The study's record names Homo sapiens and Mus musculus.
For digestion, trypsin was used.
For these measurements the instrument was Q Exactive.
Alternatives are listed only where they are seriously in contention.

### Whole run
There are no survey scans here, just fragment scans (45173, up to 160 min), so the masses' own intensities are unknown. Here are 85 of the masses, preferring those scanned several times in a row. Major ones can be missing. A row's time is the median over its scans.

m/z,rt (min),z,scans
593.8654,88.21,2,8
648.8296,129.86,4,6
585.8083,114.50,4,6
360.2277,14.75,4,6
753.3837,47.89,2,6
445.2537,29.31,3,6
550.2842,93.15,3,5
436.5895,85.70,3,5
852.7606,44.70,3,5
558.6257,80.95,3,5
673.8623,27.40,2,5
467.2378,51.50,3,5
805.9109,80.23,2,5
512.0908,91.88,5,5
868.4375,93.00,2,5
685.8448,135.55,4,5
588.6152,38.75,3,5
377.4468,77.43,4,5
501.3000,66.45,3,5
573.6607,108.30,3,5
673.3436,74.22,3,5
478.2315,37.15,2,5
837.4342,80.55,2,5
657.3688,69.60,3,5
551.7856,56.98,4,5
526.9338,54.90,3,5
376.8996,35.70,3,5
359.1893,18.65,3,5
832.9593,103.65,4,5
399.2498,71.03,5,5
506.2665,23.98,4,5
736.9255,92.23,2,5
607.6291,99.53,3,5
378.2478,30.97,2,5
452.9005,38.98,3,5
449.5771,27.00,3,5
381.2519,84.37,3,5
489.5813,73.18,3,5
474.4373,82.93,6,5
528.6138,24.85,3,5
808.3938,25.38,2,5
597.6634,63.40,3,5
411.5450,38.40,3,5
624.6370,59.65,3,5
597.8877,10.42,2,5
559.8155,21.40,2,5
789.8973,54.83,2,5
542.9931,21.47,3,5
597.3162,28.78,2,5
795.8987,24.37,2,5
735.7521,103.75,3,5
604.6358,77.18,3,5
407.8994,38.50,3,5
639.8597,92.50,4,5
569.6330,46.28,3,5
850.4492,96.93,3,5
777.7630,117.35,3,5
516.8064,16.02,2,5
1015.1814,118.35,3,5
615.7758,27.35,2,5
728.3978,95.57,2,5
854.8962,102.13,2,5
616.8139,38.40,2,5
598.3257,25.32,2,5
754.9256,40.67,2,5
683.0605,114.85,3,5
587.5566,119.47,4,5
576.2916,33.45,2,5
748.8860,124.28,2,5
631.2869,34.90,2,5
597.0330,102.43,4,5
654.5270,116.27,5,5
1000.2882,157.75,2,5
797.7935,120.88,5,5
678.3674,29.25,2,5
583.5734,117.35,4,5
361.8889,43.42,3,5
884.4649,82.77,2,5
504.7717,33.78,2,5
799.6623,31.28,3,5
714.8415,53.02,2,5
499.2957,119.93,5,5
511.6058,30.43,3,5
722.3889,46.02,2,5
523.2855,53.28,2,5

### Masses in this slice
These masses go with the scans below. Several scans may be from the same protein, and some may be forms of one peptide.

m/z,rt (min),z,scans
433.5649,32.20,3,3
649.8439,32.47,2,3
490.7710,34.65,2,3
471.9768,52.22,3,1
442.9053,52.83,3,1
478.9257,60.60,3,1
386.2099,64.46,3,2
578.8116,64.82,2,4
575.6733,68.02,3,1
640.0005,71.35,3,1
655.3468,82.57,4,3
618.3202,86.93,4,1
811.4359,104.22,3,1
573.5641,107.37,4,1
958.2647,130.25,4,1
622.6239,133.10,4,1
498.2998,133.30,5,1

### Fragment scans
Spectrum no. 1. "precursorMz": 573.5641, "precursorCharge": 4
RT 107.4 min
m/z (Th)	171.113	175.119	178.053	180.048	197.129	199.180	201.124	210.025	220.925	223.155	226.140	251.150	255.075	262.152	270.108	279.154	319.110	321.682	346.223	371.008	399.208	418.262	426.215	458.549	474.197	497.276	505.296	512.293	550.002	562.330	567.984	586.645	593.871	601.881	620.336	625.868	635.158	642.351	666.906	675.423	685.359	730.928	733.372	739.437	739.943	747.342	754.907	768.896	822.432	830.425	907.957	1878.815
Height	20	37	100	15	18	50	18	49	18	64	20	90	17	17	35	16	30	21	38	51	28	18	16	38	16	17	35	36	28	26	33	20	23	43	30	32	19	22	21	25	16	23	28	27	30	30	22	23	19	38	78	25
Peak labels: 201.124 -> y2-NH3+, 223.155 -> a2+, 251.150 -> b2+, 321.682 -> y6++, 346.223 -> b3-H2O+, 418.262 -> y4+, 505.296 -> y5+, 586.645 -> y17+++, 642.351 -> y6+, 685.359 -> y13++, 733.372 -> b14++, 768.896 -> b15++, 907.957 -> y18++
Proposed peptides:
- HLLIGVSSDRGLC[Carbamidomethyl]GAIHSSIAK: 90%
From: ATP synthase F(1) complex subunit gamma, mitochondrial (ATP5F1C, P36542)

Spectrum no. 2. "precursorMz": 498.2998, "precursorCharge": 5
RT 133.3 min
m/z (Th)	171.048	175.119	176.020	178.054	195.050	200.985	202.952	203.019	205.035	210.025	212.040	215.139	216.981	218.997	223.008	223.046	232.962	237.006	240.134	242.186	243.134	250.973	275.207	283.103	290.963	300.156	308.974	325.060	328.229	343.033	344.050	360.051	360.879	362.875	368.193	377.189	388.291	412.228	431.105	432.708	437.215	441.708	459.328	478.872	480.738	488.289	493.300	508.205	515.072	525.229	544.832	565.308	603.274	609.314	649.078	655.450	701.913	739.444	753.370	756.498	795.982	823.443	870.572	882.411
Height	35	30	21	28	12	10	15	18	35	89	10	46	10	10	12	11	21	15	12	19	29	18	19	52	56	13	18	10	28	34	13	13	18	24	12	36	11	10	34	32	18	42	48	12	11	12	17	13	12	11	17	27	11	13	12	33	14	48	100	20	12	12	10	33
Peak labels: 275.207 -> y2+, 283.103 -> b3-H2O+, 328.229 -> y6++, 388.291 -> y3+, 459.328 -> y4+, 493.300 -> y13+++, 525.229 -> b5-H2O+, 609.314 -> internal PNFLH, 649.078 -> y17+++, 655.450 -> y6+, 739.444 -> y13++, 756.498 -> y7+, 795.982 -> y14++
Proposed peptides:
- EGNLELLKIPNFLHLTPVAIKK: 90%
From: Small ribosomal subunit protein mS35 (MRPS35, P82673)

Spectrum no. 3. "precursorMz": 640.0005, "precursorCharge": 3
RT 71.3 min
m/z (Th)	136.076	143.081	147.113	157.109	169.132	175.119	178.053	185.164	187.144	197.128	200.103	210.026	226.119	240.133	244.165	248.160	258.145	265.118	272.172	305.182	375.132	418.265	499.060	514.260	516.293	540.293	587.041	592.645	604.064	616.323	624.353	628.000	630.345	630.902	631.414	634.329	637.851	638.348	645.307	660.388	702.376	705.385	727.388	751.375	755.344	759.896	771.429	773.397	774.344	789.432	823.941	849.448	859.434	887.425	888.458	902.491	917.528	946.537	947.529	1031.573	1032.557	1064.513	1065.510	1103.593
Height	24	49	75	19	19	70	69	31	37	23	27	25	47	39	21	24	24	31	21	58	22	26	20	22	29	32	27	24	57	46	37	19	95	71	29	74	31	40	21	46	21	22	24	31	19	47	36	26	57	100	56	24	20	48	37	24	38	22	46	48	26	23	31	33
Peak labels: 143.081 -> b2+, 147.113 -> y1+, 248.160 -> y2+, 305.182 -> y3+, 375.132 -> internal NME, 418.265 -> y4+, 514.260 -> b5+, 516.293 -> y9++, 592.645 -> y15+++, 616.323 -> y16+++, 634.329 -> prec-NH3+++, 645.307 -> b6+, 660.388 -> y6+, 751.375 -> y13-NH3++, 759.896 -> y13++, 771.429 -> y7-H2O+, 774.344 -> b7+, 789.432 -> y7+, 823.941 -> y14++, 859.434 -> a8+, 887.425 -> b8+, 888.458 -> y15++, 917.528 -> y8+, 1031.573 -> y9+
Proposed peptides:
- AAEKNMEINKEELLGTK: 99%
From: Small ribosomal subunit protein mS35 (MRPS35, P82673)

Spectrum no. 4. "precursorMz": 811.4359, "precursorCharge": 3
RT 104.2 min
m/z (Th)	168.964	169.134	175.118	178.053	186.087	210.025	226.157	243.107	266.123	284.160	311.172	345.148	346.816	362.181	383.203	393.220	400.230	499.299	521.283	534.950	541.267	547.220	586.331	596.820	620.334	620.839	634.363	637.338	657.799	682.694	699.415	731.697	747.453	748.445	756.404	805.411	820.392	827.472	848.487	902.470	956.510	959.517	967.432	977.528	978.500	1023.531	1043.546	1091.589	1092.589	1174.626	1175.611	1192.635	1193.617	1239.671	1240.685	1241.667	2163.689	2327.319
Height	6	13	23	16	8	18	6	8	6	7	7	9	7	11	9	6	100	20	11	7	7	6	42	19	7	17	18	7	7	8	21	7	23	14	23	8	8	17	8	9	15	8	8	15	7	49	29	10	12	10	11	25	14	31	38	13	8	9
Peak labels: none
Proposed peptides: not identified
Several fragments fit a peptide of similar m/z: AAIHQILTENTPVSEQLSVPQR (3+, m/z 811.10): 175.118 -> y1+, 400.230 -> y3+, 499.299 -> y4+, 521.283 -> b5+, 586.331 -> y5+, 634.363 -> b6+, 699.415 -> y6+, 747.453 -> b7+, 827.472 -> y7+, 956.510 -> y8+, 1043.546 -> y9+, 1091.589 -> b10+, 1192.635 -> b11+, 1239.671 -> y11+

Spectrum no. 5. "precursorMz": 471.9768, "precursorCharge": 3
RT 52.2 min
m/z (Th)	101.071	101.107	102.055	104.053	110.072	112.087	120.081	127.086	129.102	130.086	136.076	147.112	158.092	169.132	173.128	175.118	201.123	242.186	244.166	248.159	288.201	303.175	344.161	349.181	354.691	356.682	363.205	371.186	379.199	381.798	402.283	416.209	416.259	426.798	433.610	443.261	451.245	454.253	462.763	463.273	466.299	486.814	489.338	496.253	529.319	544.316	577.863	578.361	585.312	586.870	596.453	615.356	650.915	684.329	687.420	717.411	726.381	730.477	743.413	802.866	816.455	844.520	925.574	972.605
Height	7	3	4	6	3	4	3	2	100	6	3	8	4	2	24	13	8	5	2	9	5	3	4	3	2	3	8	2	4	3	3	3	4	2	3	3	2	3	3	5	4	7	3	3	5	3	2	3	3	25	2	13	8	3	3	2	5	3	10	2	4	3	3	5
Peak labels: 101.071 -> imm Q, 101.107 -> imm K, 129.102 -> y1-H2O+, 130.086 -> y1-NH3+, 147.112 -> y1+, 242.186 -> b2+, 248.159 -> y2+, 443.261 -> internal SIKN, 466.299 -> prec-NH3+++, 486.814 -> y8++, 489.338 -> y4+, 577.863 -> y10-H2O++, 578.361 -> y10-NH3++, 586.870 -> y10++, 650.915 -> y11++, 730.477 -> y6+, 844.520 -> y7+, 925.574 -> b8+, 972.605 -> y8+
Proposed peptides:
- LKSIKNIQKITK: 99%
From: ATP synthase F(1) complex subunit gamma, mitochondrial (ATP5F1C, P36542)
Another precursor seems to contribute: SLQAQLQR (2+, m/z 472.27): 175.118 -> y1+, 201.123 -> b2+, 303.175 -> y2+, 416.259 -> y3+, 544.316 -> y4+, 615.356 -> y5+, 743.413 -> y6+

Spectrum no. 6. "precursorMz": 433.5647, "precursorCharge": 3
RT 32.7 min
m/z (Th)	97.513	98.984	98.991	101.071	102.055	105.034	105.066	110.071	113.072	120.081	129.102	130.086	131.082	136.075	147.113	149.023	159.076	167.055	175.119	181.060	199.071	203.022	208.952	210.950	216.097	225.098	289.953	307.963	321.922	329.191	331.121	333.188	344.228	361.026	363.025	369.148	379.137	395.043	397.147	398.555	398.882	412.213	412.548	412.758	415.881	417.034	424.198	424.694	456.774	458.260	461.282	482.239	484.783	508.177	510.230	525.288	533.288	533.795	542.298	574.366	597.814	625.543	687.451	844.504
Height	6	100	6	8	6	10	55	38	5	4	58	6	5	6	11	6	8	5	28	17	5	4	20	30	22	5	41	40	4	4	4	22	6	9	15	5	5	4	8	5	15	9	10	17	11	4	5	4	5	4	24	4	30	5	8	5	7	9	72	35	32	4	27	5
Peak labels: 101.071 -> imm Q, 110.071 -> imm H, 175.119 -> y1+, 199.071 -> b2-NH3+, 216.097 -> b2+, 331.121 -> b3+, 333.188 -> y3+, 344.228 -> y6++, 397.147 -> internal DGSH, 412.758 -> y7++, 461.282 -> y4+, 484.783 -> y9++, 533.288 -> y10-H2O++, 542.298 -> y10++, 574.366 -> y5+, 597.814 -> y11-NH3++, 687.451 -> y6+
Proposed peptides:
- SQDGSHLLKSAR: 99%
From: Branched-chain alpha-ketoacid dehydrogenase kinase (BCKDK, O14874)

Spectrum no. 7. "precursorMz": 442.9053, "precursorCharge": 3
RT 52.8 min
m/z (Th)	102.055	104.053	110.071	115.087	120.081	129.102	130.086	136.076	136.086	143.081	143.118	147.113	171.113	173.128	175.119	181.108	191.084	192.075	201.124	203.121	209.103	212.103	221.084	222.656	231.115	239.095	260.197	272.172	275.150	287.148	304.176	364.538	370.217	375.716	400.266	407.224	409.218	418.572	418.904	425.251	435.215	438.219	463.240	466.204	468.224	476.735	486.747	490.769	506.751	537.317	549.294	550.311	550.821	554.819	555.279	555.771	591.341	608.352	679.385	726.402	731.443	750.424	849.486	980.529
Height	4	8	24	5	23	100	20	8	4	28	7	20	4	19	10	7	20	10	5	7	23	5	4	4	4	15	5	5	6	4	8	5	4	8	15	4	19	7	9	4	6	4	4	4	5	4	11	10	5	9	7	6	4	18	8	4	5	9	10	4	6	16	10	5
Peak labels: 104.053 -> imm M, 136.076 -> imm Y, 175.119 -> y1+, 191.084 -> a2+, 370.217 -> y10+++, 375.716 -> y7++, 409.218 -> y3+, 425.251 -> y8++, 490.769 -> y9++, 537.317 -> y4+, 554.819 -> y10++, 608.352 -> y5+, 679.385 -> y6+, 750.424 -> y7+, 849.486 -> y8+, 980.529 -> y9+
Proposed peptides:
- SMKMVAAAKYAR: 99%
From: ATP synthase F(1) complex subunit gamma, mitochondrial (ATP5F1C, P36542)

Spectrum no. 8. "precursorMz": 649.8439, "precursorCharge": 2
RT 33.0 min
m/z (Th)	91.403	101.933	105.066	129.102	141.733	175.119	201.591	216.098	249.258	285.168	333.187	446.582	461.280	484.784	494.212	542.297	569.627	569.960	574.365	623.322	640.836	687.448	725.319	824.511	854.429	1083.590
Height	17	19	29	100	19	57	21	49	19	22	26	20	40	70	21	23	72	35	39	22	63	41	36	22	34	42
The same neutral mass as scan 6, in a different charge state and at about the same time. Shared peaks include scan 6's b2+, y1+, y3+, y4+, y5+, y6+, y9++ and y10++.
Peak labels: 175.119 -> y1+, 216.098 -> b2+, 333.187 -> y3+, 461.280 -> y4+, 484.784 -> y9++, 542.297 -> y10++, 574.365 -> y5+, 640.836 -> prec-H2O++, 687.448 -> y6+, 725.319 -> b7+, 824.511 -> y7+, 1083.590 -> y10+
Proposed peptides:
- SQDGSHLLKSAR: 99%
From: Branched-chain alpha-ketoacid dehydrogenase kinase (BCKDK, O14874)

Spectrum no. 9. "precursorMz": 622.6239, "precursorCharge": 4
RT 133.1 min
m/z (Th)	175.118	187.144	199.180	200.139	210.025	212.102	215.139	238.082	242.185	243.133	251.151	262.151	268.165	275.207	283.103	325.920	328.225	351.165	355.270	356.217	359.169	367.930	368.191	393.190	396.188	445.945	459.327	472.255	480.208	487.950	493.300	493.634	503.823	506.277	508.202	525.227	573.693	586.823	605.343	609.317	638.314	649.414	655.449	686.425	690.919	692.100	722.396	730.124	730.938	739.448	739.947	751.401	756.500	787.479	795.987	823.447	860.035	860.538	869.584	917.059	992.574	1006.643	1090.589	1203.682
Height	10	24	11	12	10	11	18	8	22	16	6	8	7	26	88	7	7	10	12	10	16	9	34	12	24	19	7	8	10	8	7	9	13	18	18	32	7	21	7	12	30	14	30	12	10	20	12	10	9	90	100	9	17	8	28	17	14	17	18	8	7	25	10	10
Same neutral mass as scan 2, in a different charge state and at about the same time. Shared peaks include that scan's y2+, y4+, y6+, y6++, y7+, y13++, y13+++ and y14++.
Peak labels: 187.144 -> internal LT-CO, 212.102 -> internal PN, 215.139 -> internal LT, 242.185 -> internal LK, 243.133 -> internal LE, 251.151 -> internal LH, 268.165 -> internal PVA, 275.207 -> y2+, 283.103 -> b3-H2O+, 328.225 -> y6++, 355.270 -> internal LLK, 356.217 -> internal LEL, 359.169 -> internal PNF, 396.188 -> b4-H2O+, 459.327 -> y4+, 472.255 -> internal IPNF, 493.300 -> y13+++, 493.634 -> y13+++ iso1, 503.823 -> y9++, 525.227 -> b5-H2O+, 573.693 -> y15+++, 609.317 -> internal PNFLH, 638.314 -> b6-H2O+, 655.449 -> y6+, 690.919 -> y12++, 692.100 -> y18+++, 722.396 -> internal PNFLHL, 730.938 -> y13-NH3++, 739.448 -> y13++, 739.947 -> y13++ iso1, 751.401 -> b7-H2O+, 756.500 -> y7+, 787.479 -> y14-NH3++, 795.987 -> y14++, 860.035 -> y15++, 860.538 -> y15++ iso1, 869.584 -> y8+, 992.574 -> b9-H2O+, 1006.643 -> y9+, 1203.682 -> b11-H2O+
Proposed peptides:
- EGNLELLKIPNFLHLTPVAIKK: 99%
From: Small ribosomal subunit protein mS35 (MRPS35, P82673)

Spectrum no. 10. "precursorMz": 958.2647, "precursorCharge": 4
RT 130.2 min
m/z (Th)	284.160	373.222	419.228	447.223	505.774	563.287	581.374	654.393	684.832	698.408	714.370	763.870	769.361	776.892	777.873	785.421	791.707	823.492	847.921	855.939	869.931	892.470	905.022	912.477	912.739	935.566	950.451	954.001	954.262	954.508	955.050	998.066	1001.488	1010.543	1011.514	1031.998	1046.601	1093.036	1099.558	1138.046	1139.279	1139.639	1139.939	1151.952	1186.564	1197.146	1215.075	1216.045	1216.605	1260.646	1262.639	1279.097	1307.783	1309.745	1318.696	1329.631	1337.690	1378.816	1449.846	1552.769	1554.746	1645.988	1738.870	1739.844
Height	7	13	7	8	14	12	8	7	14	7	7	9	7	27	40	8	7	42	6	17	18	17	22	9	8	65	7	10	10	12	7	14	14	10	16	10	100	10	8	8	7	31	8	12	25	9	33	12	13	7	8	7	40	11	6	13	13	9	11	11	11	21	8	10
Peak labels: 284.160 -> internal PSV, 373.222 -> internal PFK, 447.223 -> internal PSVY, 581.374 -> y5+, 654.393 -> y12++, 776.892 -> b14++, 823.492 -> y16++, 869.931 -> b15++, 905.022 -> y17++, 912.477 -> y25+++, 935.566 -> y9+, 954.001 -> prec-NH3++++, 998.066 -> y19++, 1011.514 -> b18++, 1046.601 -> y20++, 1093.036 -> b19++, 1139.639 -> y21++, 1197.146 -> y22++, 1307.783 -> y12+, 1318.696 -> y24++, 1378.816 -> y13+, 1449.846 -> y14+, 1552.769 -> b14+, 1645.988 -> y16+, 1738.870 -> b15+
Proposed peptides:
- ALPPRTEKMAVDQDWPSVYPVAAPFKPSAVPLPVR: 90%
From: Small ribosomal subunit protein mS35 (MRPS35, P82673)

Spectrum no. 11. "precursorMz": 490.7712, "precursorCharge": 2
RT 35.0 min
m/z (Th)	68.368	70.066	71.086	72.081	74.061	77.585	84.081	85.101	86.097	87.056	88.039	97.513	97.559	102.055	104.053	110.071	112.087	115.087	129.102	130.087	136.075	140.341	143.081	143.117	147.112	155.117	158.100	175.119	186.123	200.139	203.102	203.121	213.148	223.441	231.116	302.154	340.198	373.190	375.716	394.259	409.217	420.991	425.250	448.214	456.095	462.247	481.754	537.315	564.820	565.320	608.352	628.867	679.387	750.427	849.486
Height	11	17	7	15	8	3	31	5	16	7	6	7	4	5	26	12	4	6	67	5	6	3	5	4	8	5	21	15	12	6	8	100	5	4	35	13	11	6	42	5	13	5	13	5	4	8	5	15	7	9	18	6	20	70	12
Relative to scan 7, the neutral mass is about 346.17 Da lighter. Recurring here: scan 7's y3+, y4+, y5+, y6+, y7+, y7++, y8+ and y8++.
Peak labels: 72.081 -> imm V, 84.081 -> imm K-NH3, 104.053 -> imm M, 112.087 -> imm R-NH3, 115.087 -> internal AA-CO, 136.075 -> imm Y, 143.081 -> internal AA, 175.119 -> y1+, 200.139 -> internal AK, 203.121 -> a2+, 231.116 -> b2+, 302.154 -> b3+, 340.198 -> y6++, 373.190 -> b4+, 375.716 -> y7++, 409.217 -> y3+, 425.250 -> y8++, 537.315 -> y4+, 608.352 -> y5+, 679.387 -> y6+, 750.427 -> y7+, 849.486 -> y8+
Proposed peptides:
- MVAAAKYAR: 99%
From: ATP synthase F(1) complex subunit gamma, mitochondrial (ATP5F1C, P36542)

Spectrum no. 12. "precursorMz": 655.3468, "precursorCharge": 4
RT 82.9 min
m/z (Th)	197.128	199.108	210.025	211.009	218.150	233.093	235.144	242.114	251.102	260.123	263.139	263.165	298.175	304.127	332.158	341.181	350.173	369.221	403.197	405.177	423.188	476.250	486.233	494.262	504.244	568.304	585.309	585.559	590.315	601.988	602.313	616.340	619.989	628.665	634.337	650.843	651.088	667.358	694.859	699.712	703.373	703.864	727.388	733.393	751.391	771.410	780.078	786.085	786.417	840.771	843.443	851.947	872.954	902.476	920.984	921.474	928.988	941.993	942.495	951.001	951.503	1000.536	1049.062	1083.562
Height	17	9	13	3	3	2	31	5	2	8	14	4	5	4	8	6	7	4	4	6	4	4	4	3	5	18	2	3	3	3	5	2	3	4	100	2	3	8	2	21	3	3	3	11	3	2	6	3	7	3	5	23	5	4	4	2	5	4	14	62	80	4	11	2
Peak labels: 197.128 -> internal PV, 199.108 -> internal TP, 233.093 -> internal YS-H2O, 235.144 -> a2+, 242.114 -> internal SAT-H2O, 251.102 -> internal YS, 260.123 -> internal SAT, 263.139 -> b2+, 263.165 -> y4++, 298.175 -> internal TPV, 332.158 -> b3-H2O+, 350.173 -> b3+, 369.221 -> y3+, 403.197 -> b4-H2O+, 423.188 -> internal YSAT, 504.244 -> b5-H2O+, 568.304 -> y15+++, 590.315 -> y10++, 601.988 -> y16+++, 634.337 -> y17+++, 650.843 -> prec-H2O++++, 651.088 -> prec-NH3++++, 667.358 -> y18+++, 694.859 -> y12-NH3++, 699.712 -> y19+++, 703.373 -> y12++, 733.393 -> y20+++, 751.391 -> y6-NH3+, 786.085 -> y22+++, 786.417 -> y22+++ iso1, 843.443 -> y15-NH3++, 851.947 -> y15++, 902.476 -> y16++, 941.993 -> y17-H2O++, 942.495 -> y17-NH3++, 951.001 -> y17++, 951.503 -> y17++ iso1, 1000.536 -> y18++, 1049.062 -> y19++
Proposed peptides:
- VYSATPVPTPSLPERTPGNERPPR: 99%
From: Small ribosomal subunit protein mS35 (MRPS35, P82673)

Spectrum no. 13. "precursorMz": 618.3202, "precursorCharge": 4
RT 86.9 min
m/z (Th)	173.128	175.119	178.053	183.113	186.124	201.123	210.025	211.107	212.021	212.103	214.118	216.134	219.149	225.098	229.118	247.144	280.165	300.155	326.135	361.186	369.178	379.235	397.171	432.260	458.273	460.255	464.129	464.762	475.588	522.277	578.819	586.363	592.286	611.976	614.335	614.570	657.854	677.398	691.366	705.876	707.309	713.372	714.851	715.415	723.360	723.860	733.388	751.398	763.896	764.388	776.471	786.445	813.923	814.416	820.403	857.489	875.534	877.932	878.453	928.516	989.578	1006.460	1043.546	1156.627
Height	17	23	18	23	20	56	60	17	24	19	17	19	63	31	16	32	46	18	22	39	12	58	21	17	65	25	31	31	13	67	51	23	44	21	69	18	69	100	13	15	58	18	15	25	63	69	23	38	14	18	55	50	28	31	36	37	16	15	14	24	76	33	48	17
Peak labels: 175.119 -> y1+, 214.118 -> internal AAA, 216.134 -> b2+, 300.155 -> b3-NH3+, 458.273 -> y4+, 464.762 -> y9++, 522.277 -> y10++, 578.819 -> y11++, 586.363 -> y5+, 614.335 -> y12++, 657.854 -> y13++, 713.372 -> y14-NH3++, 715.415 -> y6+, 733.388 -> b7-H2O+, 751.398 -> b7+, 786.445 -> y7+, 857.489 -> y8+, 928.516 -> y9+, 1043.546 -> y10+, 1156.627 -> y11+
Proposed peptides:
- SKTVTSFYNQSAIDAAAEKPSVR: 99%
From: Branched-chain alpha-ketoacid dehydrogenase kinase (BCKDK, O14874)

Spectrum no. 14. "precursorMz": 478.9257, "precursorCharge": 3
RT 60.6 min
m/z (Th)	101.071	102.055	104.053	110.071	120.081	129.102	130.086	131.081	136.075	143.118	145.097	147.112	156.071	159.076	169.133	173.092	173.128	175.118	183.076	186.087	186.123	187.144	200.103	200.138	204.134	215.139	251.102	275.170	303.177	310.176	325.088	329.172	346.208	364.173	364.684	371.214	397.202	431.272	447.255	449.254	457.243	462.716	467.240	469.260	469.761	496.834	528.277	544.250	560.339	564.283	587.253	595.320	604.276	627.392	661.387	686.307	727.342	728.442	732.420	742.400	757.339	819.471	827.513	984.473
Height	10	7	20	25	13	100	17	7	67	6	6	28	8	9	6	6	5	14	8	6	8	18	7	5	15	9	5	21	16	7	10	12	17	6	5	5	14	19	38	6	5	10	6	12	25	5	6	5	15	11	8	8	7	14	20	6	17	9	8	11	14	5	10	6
Peak labels: 101.071 -> a1+, 102.055 -> imm E, 104.053 -> imm M, 129.102 -> y1-H2O+, 130.086 -> y1-NH3+, 147.112 -> y1+, 186.123 -> y2-H2O+, 200.103 -> internal AAG, 204.134 -> y2+, 275.170 -> y3+, 346.208 -> y4+, 447.255 -> y5+, 560.339 -> y6+, 587.253 -> b5-NH3+, 604.276 -> b5+, 661.387 -> y7+, 732.420 -> y8+
Proposed peptides:
- QMKSEVATLTAAGK: 99%
From: ATP synthase F(1) complex subunit gamma, mitochondrial (ATP5F1C, P36542)
Another precursor seems to contribute: MGGGKGAIDHYVTPVKAGR (4+, m/z 479.26): 175.118 -> y1+, 303.177 -> y3+, 431.272 -> y4+, 627.392 -> y6+, 728.442 -> y7+, 827.513 -> y8+

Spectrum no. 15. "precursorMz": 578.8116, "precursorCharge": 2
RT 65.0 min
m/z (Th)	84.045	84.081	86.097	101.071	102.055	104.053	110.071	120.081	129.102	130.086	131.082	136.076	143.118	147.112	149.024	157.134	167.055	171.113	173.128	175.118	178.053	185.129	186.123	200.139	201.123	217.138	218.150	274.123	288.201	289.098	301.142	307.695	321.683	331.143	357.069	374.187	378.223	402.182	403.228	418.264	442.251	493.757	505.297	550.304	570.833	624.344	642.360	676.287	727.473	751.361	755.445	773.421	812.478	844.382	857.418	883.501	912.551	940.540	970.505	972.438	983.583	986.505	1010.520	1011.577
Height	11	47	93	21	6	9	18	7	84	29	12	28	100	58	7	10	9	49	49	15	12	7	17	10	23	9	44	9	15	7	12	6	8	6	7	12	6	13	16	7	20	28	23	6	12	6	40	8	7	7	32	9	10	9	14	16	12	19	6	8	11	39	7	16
Against scan 1, this peptide measures about 1134.62 Da lighter. Recurring here: that scan's y4+, y5+, y6+ and y6++.
Peak labels: 84.081 -> imm K-NH3, 86.097 -> imm L/I, 110.071 -> imm H, 129.102 -> y1-H2O+, 130.086 -> y1-NH3+, 143.118 -> a2+, 147.112 -> y1+, 157.134 -> internal AI-CO, 171.113 -> b2+, 185.129 -> internal AI, 200.139 -> y2-H2O+, 201.123 -> y2-NH3+, 218.150 -> y2+, 274.123 -> b3+, 321.683 -> y6++, 331.143 -> b4+, 374.187 -> a5+, 378.223 -> y7++, 402.182 -> b5+, 418.264 -> y4+, 442.251 -> y9++, 493.757 -> y10++, 505.297 -> y5+, 550.304 -> y11++, 624.344 -> y6-H2O+, 642.360 -> y6+, 755.445 -> y7+, 883.501 -> y9+, 986.505 -> y10+, 1010.520 -> b11+
Proposed peptides:
- GLCGAIHSSIAK: 99%
From: ATP synthase F(1) complex subunit gamma, mitochondrial (ATP5F1C, P36542)

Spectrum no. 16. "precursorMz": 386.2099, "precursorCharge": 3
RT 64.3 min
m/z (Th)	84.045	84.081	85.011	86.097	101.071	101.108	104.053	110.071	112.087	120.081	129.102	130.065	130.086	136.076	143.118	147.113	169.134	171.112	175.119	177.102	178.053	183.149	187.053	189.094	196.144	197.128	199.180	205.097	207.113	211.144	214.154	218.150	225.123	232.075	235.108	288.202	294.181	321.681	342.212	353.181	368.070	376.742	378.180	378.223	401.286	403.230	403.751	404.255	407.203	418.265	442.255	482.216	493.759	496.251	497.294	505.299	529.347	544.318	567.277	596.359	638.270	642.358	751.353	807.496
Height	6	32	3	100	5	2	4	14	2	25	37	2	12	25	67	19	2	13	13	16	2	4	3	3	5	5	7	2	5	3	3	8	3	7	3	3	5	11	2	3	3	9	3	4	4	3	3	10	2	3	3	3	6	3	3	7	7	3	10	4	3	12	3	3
The same neutral mass as scan 15, in a different charge state. A modification may sit on another residue here, which would move the fragments between the two sites. Recurring here: that scan's y1+, y2+, y4+, y5+, y6+, y6++, y7++ and y9++.
Peak labels: 84.081 -> imm K-NH3, 86.097 -> imm L/I, 101.108 -> imm K, 110.071 -> imm H, 129.102 -> y1-H2O+, 130.086 -> y1-NH3+, 147.113 -> y1+, 218.150 -> y2+, 321.681 -> y6++, 378.223 -> y7++, 418.265 -> y4+, 442.255 -> y9++, 505.299 -> y5+, 642.358 -> y6+
Proposed peptides:
- LC[Carbamidomethyl]GAIHSSIAK: 99%
From: ATP synthase F(1) complex subunit gamma, mitochondrial (ATP5F1C, P36542)

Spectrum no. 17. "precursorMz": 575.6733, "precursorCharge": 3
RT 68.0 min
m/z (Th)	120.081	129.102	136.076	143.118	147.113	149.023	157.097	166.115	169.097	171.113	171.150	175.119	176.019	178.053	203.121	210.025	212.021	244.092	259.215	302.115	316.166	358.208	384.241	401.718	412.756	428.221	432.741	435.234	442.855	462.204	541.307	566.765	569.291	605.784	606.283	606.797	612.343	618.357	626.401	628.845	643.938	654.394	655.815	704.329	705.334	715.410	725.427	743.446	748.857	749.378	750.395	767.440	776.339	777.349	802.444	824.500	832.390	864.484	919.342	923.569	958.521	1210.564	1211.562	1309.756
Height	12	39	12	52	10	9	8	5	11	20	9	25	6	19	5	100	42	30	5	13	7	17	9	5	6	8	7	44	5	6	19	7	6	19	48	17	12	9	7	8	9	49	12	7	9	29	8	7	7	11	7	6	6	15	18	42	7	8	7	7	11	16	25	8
Peak labels: 129.102 -> y1-H2O+, 147.113 -> y1+, 358.208 -> y7++, 384.241 -> b7++, 401.718 -> y8++, 412.756 -> b8++, 428.221 -> b4+, 541.307 -> b5+, 618.357 -> y6+, 626.401 -> a6+, 654.394 -> b6+, 715.410 -> y7+, 802.444 -> y8+, 824.500 -> b8+, 923.569 -> b9+, 958.521 -> y10+
Proposed peptides:
- REAALILGVSPTANKGK: 99%
From: Mitochondrial import inner membrane translocase subunit TIM14 (DNAJC19, Q96DA6)

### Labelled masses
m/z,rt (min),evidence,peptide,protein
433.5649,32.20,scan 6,SQDGSHLLKSAR,BCKDK
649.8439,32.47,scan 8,SQDGSHLLKSAR,BCKDK
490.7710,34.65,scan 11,MVAAAKYAR,ATP5F1C
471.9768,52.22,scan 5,LKSIKNIQKITK,ATP5F1C
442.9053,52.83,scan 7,SMKMVAAAKYAR,ATP5F1C
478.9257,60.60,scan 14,QMKSEVATLTAAGK,ATP5F1C
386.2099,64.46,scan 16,LC[Carbamidomethyl]GAIHSSIAK,ATP5F1C
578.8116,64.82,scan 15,GLCGAIHSSIAK,ATP5F1C
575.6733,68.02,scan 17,REAALILGVSPTANKGK,DNAJC19
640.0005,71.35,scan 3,AAEKNMEINKEELLGTK,MRPS35
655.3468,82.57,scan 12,VYSATPVPTPSLPERTPGNERPPR,MRPS35
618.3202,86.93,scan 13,SKTVTSFYNQSAIDAAAEKPSVR,BCKDK
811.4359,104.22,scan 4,unlabelled,-
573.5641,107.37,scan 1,HLLIGVSSDRGLC[Carbamidomethyl]GAIHSSIAK,ATP5F1C
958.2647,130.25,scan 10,ALPPRTEKMAVDQDWPSVYPVAAPFKPSAVPLPVR,MRPS35
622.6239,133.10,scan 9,EGNLELLKIPNFLHLTPVAIKK,MRPS35
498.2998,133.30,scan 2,EGNLELLKIPNFLHLTPVAIKK,MRPS35

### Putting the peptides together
- Scans 1, 5, 7, 11, 14, 15 and 16: 7 peptides of ATP synthase F(1) complex subunit gamma, mitochondrial (ATP5F1C, P36542). These scans cover residues 35-58 and 91-126 of its 298 residues.
- Scans 2, 3, 9, 10 and 12: 4 peptides of Small ribosomal subunit protein mS35 (MRPS35, P82673). These scans cover residues 26-49, 52-86, 100-121 and 271-287 of its 323 residues.
- Scans 6, 8 and 13: 2 peptides of Branched-chain alpha-ketoacid dehydrogenase kinase (BCKDK, O14874). These scans cover residues 47-69 and 81-92 of its 412 residues.